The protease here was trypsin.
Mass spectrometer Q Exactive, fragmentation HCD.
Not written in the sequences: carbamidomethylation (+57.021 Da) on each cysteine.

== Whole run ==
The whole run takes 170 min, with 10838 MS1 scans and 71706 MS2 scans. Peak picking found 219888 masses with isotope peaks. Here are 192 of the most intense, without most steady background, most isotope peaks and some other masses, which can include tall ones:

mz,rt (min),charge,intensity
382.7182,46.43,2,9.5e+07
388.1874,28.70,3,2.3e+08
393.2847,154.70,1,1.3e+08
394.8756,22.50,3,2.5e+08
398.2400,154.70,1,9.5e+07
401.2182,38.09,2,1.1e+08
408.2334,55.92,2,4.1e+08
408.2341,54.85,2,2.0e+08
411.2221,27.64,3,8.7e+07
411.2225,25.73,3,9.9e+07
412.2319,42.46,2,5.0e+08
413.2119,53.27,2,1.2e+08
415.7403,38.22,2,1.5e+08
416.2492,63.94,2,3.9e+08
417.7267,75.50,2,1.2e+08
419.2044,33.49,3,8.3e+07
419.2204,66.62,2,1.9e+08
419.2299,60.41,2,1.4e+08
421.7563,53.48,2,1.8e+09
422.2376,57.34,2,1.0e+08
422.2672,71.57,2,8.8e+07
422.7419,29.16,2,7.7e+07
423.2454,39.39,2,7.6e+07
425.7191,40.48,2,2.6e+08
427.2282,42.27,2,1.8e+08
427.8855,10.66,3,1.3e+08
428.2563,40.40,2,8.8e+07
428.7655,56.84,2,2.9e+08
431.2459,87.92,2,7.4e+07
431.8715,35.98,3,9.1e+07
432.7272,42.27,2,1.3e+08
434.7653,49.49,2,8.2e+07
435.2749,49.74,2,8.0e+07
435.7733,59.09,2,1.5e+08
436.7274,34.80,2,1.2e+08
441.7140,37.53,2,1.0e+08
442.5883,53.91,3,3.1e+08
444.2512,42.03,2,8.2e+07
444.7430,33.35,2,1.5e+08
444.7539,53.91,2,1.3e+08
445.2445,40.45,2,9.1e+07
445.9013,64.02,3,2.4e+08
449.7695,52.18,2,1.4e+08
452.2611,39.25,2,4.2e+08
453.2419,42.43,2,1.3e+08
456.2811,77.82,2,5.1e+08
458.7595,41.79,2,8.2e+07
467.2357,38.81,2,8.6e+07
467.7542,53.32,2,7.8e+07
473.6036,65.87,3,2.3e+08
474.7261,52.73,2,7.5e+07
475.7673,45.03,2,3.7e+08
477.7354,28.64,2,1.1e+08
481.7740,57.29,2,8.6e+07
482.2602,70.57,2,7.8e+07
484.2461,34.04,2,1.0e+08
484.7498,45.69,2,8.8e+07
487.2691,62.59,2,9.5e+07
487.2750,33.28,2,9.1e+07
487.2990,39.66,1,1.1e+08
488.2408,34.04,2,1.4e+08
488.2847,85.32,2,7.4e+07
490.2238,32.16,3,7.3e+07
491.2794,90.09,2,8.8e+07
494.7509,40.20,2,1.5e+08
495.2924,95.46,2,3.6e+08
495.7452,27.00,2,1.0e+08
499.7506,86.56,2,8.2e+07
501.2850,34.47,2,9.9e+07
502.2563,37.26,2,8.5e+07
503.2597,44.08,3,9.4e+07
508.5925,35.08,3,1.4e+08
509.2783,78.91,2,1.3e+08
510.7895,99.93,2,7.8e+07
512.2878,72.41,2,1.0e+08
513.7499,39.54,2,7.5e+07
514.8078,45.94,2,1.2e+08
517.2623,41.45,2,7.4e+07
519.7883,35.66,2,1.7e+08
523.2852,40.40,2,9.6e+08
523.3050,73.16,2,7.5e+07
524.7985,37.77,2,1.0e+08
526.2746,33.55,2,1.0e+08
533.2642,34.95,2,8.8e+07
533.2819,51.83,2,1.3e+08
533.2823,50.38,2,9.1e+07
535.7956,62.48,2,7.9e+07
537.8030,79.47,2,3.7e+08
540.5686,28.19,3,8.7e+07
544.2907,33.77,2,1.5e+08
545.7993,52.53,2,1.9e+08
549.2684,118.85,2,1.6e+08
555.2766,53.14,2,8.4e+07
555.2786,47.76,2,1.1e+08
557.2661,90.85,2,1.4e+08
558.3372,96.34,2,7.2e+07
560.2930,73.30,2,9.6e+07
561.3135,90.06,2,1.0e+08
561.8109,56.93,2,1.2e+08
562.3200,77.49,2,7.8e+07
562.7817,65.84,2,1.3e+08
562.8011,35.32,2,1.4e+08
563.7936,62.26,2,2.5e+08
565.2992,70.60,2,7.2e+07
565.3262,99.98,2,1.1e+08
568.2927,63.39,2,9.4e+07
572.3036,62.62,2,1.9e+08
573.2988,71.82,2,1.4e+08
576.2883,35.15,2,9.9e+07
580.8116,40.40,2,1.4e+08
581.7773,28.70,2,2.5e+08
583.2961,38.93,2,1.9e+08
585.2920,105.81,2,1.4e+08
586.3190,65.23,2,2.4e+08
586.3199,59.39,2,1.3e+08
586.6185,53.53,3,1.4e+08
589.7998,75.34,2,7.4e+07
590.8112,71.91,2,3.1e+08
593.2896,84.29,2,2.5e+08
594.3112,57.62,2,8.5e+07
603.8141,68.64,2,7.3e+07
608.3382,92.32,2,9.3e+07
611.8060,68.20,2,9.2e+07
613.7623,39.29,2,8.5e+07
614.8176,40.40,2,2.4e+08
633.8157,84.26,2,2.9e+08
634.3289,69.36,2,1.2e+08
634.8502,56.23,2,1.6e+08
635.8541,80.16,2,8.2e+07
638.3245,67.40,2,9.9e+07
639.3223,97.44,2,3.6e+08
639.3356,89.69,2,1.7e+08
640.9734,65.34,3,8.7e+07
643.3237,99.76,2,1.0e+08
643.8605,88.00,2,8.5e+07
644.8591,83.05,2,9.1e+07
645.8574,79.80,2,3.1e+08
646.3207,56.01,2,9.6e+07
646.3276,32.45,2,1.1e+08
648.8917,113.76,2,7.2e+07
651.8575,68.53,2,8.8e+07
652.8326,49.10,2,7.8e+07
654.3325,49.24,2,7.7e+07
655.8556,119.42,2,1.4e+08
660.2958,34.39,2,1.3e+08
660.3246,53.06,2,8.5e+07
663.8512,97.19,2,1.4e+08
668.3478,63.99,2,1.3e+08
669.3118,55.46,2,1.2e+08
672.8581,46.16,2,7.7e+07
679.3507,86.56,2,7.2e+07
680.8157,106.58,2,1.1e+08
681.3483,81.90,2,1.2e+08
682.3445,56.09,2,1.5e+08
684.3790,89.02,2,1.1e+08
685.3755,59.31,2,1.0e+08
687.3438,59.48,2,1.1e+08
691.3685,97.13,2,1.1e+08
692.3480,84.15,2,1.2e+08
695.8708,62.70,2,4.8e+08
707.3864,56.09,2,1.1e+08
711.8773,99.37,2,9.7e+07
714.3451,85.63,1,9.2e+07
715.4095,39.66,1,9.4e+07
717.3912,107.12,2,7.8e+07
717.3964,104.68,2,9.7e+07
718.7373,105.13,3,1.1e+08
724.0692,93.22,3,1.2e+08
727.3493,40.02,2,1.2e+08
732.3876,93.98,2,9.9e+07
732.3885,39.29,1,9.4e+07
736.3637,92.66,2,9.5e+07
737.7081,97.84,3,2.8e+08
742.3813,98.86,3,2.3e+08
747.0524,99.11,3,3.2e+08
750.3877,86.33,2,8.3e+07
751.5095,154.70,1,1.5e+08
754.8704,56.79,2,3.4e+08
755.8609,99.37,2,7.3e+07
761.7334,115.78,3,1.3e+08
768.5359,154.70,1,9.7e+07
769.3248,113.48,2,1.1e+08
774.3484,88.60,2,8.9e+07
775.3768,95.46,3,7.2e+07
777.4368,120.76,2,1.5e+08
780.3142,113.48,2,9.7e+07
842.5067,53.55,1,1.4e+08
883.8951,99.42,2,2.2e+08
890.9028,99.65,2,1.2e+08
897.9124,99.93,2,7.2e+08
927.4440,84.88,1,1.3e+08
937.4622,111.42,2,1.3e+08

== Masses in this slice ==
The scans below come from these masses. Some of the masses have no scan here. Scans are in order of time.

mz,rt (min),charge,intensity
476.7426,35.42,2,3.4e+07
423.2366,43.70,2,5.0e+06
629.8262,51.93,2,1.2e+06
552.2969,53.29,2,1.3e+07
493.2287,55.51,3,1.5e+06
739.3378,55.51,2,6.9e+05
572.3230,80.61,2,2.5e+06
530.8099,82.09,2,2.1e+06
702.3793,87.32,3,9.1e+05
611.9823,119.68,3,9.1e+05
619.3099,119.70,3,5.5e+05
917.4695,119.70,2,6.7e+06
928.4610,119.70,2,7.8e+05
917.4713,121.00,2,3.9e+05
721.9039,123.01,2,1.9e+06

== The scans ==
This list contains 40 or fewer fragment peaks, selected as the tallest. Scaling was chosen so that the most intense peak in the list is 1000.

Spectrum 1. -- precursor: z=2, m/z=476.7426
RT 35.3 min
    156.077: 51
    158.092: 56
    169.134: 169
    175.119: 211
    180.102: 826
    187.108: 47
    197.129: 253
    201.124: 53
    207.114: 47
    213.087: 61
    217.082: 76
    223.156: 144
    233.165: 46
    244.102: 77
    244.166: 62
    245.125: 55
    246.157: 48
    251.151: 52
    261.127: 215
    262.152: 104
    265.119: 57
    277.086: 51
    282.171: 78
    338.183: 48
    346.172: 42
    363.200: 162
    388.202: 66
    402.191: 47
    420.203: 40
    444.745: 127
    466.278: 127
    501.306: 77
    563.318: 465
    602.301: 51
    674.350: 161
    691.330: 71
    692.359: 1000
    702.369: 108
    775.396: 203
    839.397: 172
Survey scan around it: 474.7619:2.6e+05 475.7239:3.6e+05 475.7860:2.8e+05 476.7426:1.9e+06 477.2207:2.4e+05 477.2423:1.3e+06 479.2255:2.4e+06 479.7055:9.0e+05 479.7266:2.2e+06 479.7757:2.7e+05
Best hit: LM[Oxidation]ESLTSR (firm, 99%)
Ion assignments:
y6 692.359
y5 563.318
b2-CH4SO 197.129
b2 261.127
y1 175.119
y7-CH4SO 775.396
y7 839.397
y3 363.200
y6-H2O 674.350
precursor-CH4SO^2 444.745
y2 262.152
int ES 217.082
b6 691.330
y7-CH4SO^2 388.202
y1-NH3 158.092
y2-NH3 245.125
int SL 201.124
int M[Oxidation]E 277.086
y3-NH3 346.172
y7^2 420.203

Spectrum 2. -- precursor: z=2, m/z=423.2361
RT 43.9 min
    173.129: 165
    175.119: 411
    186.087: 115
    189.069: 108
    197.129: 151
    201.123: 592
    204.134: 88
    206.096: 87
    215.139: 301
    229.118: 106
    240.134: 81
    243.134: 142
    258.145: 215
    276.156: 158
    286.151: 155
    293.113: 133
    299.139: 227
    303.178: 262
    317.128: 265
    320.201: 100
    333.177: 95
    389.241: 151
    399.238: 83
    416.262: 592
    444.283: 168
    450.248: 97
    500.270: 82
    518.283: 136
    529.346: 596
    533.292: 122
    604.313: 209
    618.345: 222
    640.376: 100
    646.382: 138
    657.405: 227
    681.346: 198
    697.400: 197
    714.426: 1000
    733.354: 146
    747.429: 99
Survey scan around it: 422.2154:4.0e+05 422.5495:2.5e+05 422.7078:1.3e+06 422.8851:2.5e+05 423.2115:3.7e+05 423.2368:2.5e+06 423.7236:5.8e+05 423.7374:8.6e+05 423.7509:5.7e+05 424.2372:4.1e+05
Best hit: MGQILQR (firm, 98%)
Ion assignments:
y6 714.426
y4 529.346
y3 416.262
y1 175.119
b3 317.128
y2 303.178
y5 657.405
y6-NH3 697.400
y2-NH3 286.151
int GQ 186.087
b2 189.069
y5-NH3 640.376
y3-NH3 399.238

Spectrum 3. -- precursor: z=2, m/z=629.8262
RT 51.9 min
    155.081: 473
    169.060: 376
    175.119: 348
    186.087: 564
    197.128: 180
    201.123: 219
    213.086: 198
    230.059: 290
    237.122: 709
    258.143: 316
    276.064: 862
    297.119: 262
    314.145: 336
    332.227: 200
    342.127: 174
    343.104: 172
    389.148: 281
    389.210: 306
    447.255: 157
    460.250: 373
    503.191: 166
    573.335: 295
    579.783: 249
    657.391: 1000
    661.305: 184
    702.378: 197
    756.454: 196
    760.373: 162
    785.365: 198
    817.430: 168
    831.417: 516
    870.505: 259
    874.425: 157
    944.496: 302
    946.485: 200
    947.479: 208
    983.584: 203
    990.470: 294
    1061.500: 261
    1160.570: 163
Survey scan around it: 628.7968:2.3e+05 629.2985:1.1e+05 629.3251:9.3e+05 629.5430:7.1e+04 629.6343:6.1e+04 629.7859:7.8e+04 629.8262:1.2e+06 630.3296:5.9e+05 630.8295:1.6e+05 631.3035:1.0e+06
Best hit: CDLNVPLDGKK (firm, 99%)
Ion assignments:
y6 657.391
b2 276.064
b3 389.148
y8 870.505
y9 983.584
y3 332.227
y7 756.454
b4 503.191
y4 447.255

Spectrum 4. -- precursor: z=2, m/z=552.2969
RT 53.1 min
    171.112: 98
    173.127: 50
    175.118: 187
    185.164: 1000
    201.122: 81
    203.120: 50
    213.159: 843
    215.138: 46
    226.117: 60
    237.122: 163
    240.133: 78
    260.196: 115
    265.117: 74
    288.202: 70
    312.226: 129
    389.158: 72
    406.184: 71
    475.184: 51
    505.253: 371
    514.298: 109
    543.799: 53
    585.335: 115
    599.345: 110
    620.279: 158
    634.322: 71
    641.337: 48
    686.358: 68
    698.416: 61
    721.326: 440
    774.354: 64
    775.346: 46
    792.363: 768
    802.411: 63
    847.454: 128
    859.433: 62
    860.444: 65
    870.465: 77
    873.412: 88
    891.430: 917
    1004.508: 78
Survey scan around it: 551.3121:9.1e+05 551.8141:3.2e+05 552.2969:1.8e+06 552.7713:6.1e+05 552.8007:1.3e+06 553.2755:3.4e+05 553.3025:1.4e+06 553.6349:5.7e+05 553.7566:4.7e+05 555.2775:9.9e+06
Best hit: VLVATDVCAR (firm, 99%)
Ion assignments:
a2 185.164
y8 891.430
b2 213.159
y7 792.363
y6 721.326
y4 505.253
y1 175.118
y5 620.279
b3 312.226
int VA 171.112
y8-H2O 873.412
y9 1004.508
y3-NH3 389.158
y3 406.184
y7-H2O 774.354

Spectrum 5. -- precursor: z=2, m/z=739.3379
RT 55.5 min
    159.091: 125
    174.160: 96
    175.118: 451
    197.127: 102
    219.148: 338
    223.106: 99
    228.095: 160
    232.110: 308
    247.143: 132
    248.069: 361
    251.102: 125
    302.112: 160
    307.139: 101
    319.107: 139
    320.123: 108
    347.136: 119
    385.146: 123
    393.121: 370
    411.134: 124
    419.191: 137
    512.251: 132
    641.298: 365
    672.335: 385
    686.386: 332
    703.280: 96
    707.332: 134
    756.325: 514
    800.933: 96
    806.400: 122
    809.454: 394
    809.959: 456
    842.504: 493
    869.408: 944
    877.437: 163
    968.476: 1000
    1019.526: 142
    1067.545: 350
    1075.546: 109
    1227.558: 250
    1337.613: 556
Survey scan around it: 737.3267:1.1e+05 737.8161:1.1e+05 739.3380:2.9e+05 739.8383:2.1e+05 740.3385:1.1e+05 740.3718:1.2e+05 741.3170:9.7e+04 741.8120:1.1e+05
Best hit: YSCVVLDEAHER (firm, 99%)
Ion assignments:
y8 968.476
y7 869.408
y6 756.325
y1 175.118
b3-H2O 393.121
y5 641.298
int SC 248.069
y9 1067.545
y4 512.251
b2 251.102
b3 411.134
int SCV 347.136
a2 223.106

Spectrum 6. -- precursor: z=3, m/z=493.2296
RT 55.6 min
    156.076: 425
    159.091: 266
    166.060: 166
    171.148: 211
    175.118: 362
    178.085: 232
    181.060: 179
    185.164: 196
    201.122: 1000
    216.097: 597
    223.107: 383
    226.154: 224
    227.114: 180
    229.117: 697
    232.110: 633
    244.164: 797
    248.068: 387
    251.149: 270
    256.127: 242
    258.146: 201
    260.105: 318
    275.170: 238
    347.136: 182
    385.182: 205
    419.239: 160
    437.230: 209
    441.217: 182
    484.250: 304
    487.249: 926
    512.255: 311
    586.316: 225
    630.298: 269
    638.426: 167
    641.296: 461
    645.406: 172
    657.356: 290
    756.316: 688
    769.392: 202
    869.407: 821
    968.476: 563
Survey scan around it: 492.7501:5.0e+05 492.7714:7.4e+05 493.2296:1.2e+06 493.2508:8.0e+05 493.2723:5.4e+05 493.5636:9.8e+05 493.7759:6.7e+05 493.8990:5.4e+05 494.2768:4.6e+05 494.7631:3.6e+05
The same neutral mass as scan 5, at another charge and at about the same time. The peaks in common include scan 5's y1, y4, y5, y7 and y8.
Best hit: YSCVVLDEAHER (firm, 99%)
Ion assignments:
y7 869.407
y8 968.476
y5 641.296
a2 223.107
y1 175.118
y4 512.255
y3 441.217
int SCV 347.136

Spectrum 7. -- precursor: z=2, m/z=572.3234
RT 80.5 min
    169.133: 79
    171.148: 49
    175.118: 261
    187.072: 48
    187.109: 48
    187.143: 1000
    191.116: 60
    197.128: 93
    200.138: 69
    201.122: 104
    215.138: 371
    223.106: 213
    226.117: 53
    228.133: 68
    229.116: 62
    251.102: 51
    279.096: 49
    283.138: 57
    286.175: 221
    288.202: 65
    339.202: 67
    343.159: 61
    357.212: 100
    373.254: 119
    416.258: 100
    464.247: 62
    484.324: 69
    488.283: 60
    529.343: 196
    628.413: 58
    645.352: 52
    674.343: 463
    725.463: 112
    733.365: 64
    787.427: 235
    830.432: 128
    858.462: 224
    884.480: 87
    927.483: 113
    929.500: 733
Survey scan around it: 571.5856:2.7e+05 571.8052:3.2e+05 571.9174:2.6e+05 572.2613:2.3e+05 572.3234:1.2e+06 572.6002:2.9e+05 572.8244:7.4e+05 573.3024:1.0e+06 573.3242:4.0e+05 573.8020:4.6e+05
Best hit: TIAALGEDVVR (firm, 99%)
Ion assignments:
a2 187.143
y9 929.500
y6 674.343
b2 215.138
y1 175.118
y7 787.427
y8 858.462
b3 286.175
y3 373.254
b4 357.212
b2-H2O 197.128
b4-H2O 339.202
y4 488.283
int GE 187.072

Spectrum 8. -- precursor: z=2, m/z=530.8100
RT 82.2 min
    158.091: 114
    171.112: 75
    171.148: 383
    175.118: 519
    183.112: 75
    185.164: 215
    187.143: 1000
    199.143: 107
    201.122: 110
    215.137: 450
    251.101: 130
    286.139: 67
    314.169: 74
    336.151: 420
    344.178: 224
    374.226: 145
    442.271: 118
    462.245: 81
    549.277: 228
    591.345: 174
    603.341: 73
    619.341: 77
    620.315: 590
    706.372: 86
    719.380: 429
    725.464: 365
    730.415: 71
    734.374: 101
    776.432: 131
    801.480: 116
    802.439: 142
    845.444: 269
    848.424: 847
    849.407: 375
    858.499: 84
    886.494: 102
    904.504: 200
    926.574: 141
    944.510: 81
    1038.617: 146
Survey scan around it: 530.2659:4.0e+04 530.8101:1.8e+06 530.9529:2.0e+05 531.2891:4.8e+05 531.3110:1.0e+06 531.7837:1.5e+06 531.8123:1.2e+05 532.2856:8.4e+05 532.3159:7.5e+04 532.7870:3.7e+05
Best hit: VVDALVPIGR with a sodium ion in place of a proton (+21.982 Da) (unlocalised) (speculative, 25%) / anything else (fair, 75%)
Ion assignments:
y1 175.118
b3 336.151
a2 171.148
y7 725.464
y8-NH3 845.444
a6 591.345
y4 442.271
y1-NH3 158.091
b2 199.143
b9 886.494
a9 858.499
y9-NH3 944.510
b6 619.341

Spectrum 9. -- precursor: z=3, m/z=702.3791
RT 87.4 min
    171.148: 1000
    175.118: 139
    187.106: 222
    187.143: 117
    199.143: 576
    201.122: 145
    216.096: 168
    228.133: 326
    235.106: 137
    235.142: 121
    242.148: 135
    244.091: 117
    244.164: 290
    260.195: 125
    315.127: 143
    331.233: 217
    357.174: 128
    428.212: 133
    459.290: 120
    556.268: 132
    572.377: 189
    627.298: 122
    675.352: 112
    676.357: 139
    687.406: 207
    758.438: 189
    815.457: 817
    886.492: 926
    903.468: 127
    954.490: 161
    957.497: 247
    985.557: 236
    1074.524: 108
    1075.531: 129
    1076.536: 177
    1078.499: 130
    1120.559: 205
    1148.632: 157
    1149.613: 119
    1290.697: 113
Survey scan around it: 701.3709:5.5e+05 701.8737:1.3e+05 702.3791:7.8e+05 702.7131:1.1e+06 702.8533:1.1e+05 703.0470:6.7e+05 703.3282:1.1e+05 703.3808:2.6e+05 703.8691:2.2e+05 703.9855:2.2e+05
Best hit: VVTNADSKAAYVAGADLQALK (firm, 99%)
Ion assignments:
a2 171.148
y9 886.492
y8 815.457
b2 199.143
int VAG 228.133
b10 957.497
y10 985.557
y3 331.233
y6 687.406
b11 1120.559
y7 758.438
y5 572.377
int TN 216.096
y11 1148.632
int VT 201.122
int AGAD 315.127
int AY 235.106
int LQ 242.148
int ADLQ 428.212
int DLQ 357.174
y18^2 903.468
y2 260.195
y4 459.290
int GAD 244.091
y13 1290.697

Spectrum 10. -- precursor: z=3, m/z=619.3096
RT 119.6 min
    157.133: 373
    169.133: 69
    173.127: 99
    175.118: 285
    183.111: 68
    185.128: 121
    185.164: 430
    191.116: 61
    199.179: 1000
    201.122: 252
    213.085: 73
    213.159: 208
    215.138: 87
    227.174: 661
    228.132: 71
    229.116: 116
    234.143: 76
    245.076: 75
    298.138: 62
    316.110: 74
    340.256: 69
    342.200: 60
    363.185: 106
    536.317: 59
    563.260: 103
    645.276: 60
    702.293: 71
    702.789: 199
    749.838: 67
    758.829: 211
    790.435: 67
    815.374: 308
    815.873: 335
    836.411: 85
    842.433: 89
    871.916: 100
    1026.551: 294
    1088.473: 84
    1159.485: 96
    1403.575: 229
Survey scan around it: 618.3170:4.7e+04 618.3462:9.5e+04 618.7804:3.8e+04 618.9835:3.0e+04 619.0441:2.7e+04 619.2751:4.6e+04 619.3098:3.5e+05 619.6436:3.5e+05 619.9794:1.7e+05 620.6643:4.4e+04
Best hit: ILLLDEATSSLDAESEK + a sodium ion in place of a proton (+21.982 Da) (site open) (tentative, 40%) / anything else (tentative, 60%)
Ion assignments:
a2 199.179
b2 227.174
y15^2 iso1 815.873
y15^2 815.374
int SL 201.122
y13 1403.575
y14^2 758.829
int LD 229.116
y3 363.185
y5 563.260
y16^2 871.916
int SL-CO 173.127
y10 1088.473
int DE 245.076
int DEA 316.110
y13^2 702.293
b3 340.256
int SL-H2O 183.111
y14-H2O^2 749.838
int LLD 342.200

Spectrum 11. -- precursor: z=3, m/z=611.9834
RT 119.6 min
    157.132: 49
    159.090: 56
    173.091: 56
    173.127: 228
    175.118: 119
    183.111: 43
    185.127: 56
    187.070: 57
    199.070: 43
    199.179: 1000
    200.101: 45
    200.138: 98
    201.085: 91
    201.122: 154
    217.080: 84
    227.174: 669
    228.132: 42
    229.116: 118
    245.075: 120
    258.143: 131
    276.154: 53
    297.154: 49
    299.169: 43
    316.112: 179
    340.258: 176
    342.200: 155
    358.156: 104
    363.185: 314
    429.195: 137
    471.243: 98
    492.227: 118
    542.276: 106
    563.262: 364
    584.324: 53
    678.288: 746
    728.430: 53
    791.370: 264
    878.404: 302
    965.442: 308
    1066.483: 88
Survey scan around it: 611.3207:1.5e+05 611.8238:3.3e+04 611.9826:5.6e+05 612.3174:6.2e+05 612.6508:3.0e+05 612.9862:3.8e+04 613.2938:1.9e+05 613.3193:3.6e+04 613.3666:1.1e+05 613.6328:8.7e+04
Best hit: ILLLDEATSSLDAESEK (firm, 99%)
Ion assignments:
a2 199.179
y6 678.288
b2 227.174
y5 563.262
y3 363.185
y9 965.442
y8 878.404
y7 791.370
int SL-CO 173.127
int DEA 316.112
b3 340.258
int LLD 342.200
int SL 201.122
int LDEA 429.195
y2-H2O 258.143
int DE 245.075
int LD 229.116
y4 492.227
int LDE 358.156
int LLDE 471.243
int EA 201.085
y10 1066.483
int ES 217.080
int DA 187.070
y3-H2O^2 173.091
y2 276.154
int SL-H2O 183.111
int ES-H2O 199.070

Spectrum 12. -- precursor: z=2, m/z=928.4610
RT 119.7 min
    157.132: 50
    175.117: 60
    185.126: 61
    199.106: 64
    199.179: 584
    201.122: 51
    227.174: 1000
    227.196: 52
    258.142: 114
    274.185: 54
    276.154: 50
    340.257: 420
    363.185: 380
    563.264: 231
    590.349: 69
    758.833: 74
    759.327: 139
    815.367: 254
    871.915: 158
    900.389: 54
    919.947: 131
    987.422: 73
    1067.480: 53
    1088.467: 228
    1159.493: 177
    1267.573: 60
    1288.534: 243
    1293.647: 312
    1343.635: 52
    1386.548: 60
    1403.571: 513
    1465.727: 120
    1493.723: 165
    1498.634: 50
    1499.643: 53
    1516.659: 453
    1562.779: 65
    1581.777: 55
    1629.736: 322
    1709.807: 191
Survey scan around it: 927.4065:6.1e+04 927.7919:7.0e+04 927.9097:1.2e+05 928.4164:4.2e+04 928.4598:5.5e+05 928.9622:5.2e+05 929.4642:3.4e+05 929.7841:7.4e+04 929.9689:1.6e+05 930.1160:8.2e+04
Against scan 11, this peptide measures about 21.98 Da heavier. Shared peaks include scan 11's b2, b3, y2, y3 and y5. Shifted by that mass: that scan's y8 to 900.389, y9 to 987.422, y10 to 1088.467.
Best hit: ILLLDEATSSLDAESEK with a sodium ion in place of a proton (+21.982 Da); the site is not settled (good, 90%)
Ion assignments:
b2 227.174
a2 199.179
y13 1403.571
y14 1516.659
b3 340.257
y3 363.185
y15 1629.736
b12 1293.647
y15^2 815.367
y12 1288.534
y5 563.264
y10 1088.467
b16 1709.807
y11 1159.493
b14 1493.723
y16^2 871.915
precursor-NH3^2 919.947
a14 1465.727
y2-H2O 258.142
y14^2 758.833
y9 987.422
y13-NH3 1386.548
y8 900.389
y14-NH3 1499.643
int SL 201.122
y2 276.154
y14-H2O 1498.634

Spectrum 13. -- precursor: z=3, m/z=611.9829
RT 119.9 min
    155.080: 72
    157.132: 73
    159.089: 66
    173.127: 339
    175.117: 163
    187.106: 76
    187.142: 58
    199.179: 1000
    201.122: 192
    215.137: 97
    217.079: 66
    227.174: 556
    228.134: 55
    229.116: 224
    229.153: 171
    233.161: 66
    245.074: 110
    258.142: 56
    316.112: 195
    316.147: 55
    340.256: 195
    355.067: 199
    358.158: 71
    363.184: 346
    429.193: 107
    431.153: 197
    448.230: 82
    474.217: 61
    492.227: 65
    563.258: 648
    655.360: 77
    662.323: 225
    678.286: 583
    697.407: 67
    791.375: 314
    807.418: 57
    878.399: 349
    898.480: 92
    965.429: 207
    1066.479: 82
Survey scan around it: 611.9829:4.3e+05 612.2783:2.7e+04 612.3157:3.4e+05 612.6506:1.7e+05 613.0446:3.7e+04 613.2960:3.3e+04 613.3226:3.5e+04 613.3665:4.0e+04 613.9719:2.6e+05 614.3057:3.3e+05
Same precursor as scan 11 and at about the same time. Recurring here: that scan's y3, y4, y5, y6, y7, y8, y9 and y10.
Best hit: ILLLDEATSSLDAESEK (firm, 99%)
Ion assignments:
a2 199.179
y5 563.258
y6 678.286
b2 227.174
y8 878.399
y3 363.184
int SL-CO 173.127
y7 791.375
int LD 229.116
y9 965.429
b3 340.256
int DEA 316.112
int SL 201.122
int DE 245.074
int LDEA 429.193
y10 1066.479
int LDE 358.158
b6 697.407
int ES 217.079
y4 492.227
y4-H2O 474.217
y2-H2O 258.142
int SLD 316.147

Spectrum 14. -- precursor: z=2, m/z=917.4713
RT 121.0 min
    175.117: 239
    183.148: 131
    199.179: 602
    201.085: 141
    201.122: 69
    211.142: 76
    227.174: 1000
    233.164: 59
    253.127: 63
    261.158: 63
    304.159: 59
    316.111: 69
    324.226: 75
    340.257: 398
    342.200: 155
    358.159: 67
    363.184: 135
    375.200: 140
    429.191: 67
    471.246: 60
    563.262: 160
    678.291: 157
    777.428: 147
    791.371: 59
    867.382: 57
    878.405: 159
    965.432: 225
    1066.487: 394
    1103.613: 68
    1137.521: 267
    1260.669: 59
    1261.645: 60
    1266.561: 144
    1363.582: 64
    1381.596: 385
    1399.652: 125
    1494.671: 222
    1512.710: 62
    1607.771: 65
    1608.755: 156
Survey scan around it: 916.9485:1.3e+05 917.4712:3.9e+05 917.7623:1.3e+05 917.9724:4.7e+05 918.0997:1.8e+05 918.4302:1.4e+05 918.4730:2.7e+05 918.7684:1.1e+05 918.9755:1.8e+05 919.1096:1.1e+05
Same neutral mass as scan 11, in a different charge state. Shared peaks include scan 11's b3, y3, y5, y6, y7, y8, y9 and y10.
Best hit: ILLLDEATSSLDAESEK (firm, 99%)
Ion assignments:
b2 227.174
a2 199.179
b3 340.257
y10 1066.487
y13 1381.596
y11 1137.521
y9 965.432
y14 1494.671
y5 563.262
y8 878.405
y6 678.291
int LLD 342.200
y12 1266.561
int EA 201.085
y3 363.184
int SL 201.122
int DEA 316.111
int LDE 358.159
y15 1607.771
y13-H2O 1363.582
y7 791.371

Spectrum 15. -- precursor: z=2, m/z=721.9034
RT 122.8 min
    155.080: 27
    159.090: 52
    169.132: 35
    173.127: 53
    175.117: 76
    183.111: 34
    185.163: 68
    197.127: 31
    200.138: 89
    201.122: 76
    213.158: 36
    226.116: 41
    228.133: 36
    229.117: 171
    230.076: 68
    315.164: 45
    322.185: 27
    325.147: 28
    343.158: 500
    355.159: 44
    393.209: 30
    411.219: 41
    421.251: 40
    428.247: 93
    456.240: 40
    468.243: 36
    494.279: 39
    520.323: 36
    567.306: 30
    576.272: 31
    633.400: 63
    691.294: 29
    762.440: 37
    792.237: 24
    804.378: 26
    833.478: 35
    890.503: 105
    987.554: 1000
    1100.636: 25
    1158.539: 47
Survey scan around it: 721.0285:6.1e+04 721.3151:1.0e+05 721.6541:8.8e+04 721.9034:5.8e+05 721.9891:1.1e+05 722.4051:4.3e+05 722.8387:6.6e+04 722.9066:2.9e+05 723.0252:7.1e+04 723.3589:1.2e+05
Best hit: LDNLPGAELVVFR (firm, 99%)
Ion assignments:
y9 987.554
b3 343.158
b2 229.117
y8 890.503
a4 428.247
int NL-CO 200.138
y1 175.117
a2 201.122
int DN 230.076
int LV-CO 185.163
y5 633.400
a3 315.164
int PGAE 355.159
int PGA 226.116
b4 456.240
y3 421.251
y9^2 494.279
y6 762.440
int NL 228.133
int LV 213.158
int PGAEL 468.243
y4 520.323
y7 833.478
int PGAELV 567.306
b3-H2O 325.147
int PG 155.080
y2 322.185
y10 1100.636

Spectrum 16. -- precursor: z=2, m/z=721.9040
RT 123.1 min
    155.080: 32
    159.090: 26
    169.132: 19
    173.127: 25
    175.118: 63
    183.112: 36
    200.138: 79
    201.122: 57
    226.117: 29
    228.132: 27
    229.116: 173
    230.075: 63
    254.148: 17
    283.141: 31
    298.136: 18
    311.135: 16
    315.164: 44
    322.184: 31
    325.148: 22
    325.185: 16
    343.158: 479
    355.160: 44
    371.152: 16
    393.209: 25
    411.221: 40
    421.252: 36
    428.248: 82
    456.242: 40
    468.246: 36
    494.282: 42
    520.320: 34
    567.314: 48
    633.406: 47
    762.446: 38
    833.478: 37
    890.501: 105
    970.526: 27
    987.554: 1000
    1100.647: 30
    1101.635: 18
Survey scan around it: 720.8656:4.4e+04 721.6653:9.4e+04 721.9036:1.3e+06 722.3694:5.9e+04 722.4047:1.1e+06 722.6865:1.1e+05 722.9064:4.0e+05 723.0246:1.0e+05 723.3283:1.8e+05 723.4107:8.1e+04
Same precursor as scan 15 and at about the same time. The peaks in common include scan 15's y4, y5, y6, y7, y8, y9, y9^2 and y10.
Best hit: LDNLPGAELVVFR (firm, 99%)
Ion assignments:
y9 987.554
b3 343.158
b2 229.116
y8 890.501
a4 428.248
int NL-CO 200.138
y1 175.118
int DN 230.075
a2 201.122
y5 633.406
int PGAE 355.160
a3 315.164
y9^2 494.282
b4 456.242
y6 762.446
y7 833.478
y3 421.252
y4 520.320
int PG 155.080
y2 322.184
y10 1100.647
int PGA 226.117
int NL 228.132
y9-NH3 970.526
b3-H2O 325.148
int NLP 325.185

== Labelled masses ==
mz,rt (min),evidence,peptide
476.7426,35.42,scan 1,LM[Oxidation]ESLTSR
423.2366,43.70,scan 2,MGQILQR
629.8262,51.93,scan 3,CDLNVPLDGKK
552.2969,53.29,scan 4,VLVATDVCAR
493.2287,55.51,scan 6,YSCVVLDEAHER
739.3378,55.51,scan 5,YSCVVLDEAHER
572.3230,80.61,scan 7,TIAALGEDVVR
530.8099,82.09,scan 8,VVDALVPIGR with a sodium ion in place of a proton (+21.982 Da); the site is not settled (only a guess)
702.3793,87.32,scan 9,VVTNADSKAAYVAGADLQALK
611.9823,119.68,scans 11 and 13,ILLLDEATSSLDAESEK
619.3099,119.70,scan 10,"ILLLDEATSSLDAESEK and a sodium ion in place of a proton (+21.982 Da), position not fixed by the fragments (only a guess)"
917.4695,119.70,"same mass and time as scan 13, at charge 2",ILLLDEATSSLDAESEK
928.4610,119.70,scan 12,ILLLDEATSSLDAESEK with a sodium ion in place of a proton (+21.982 Da) (unlocalised)
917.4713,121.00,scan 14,ILLLDEATSSLDAESEK
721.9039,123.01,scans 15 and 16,LDNLPGAELVVFR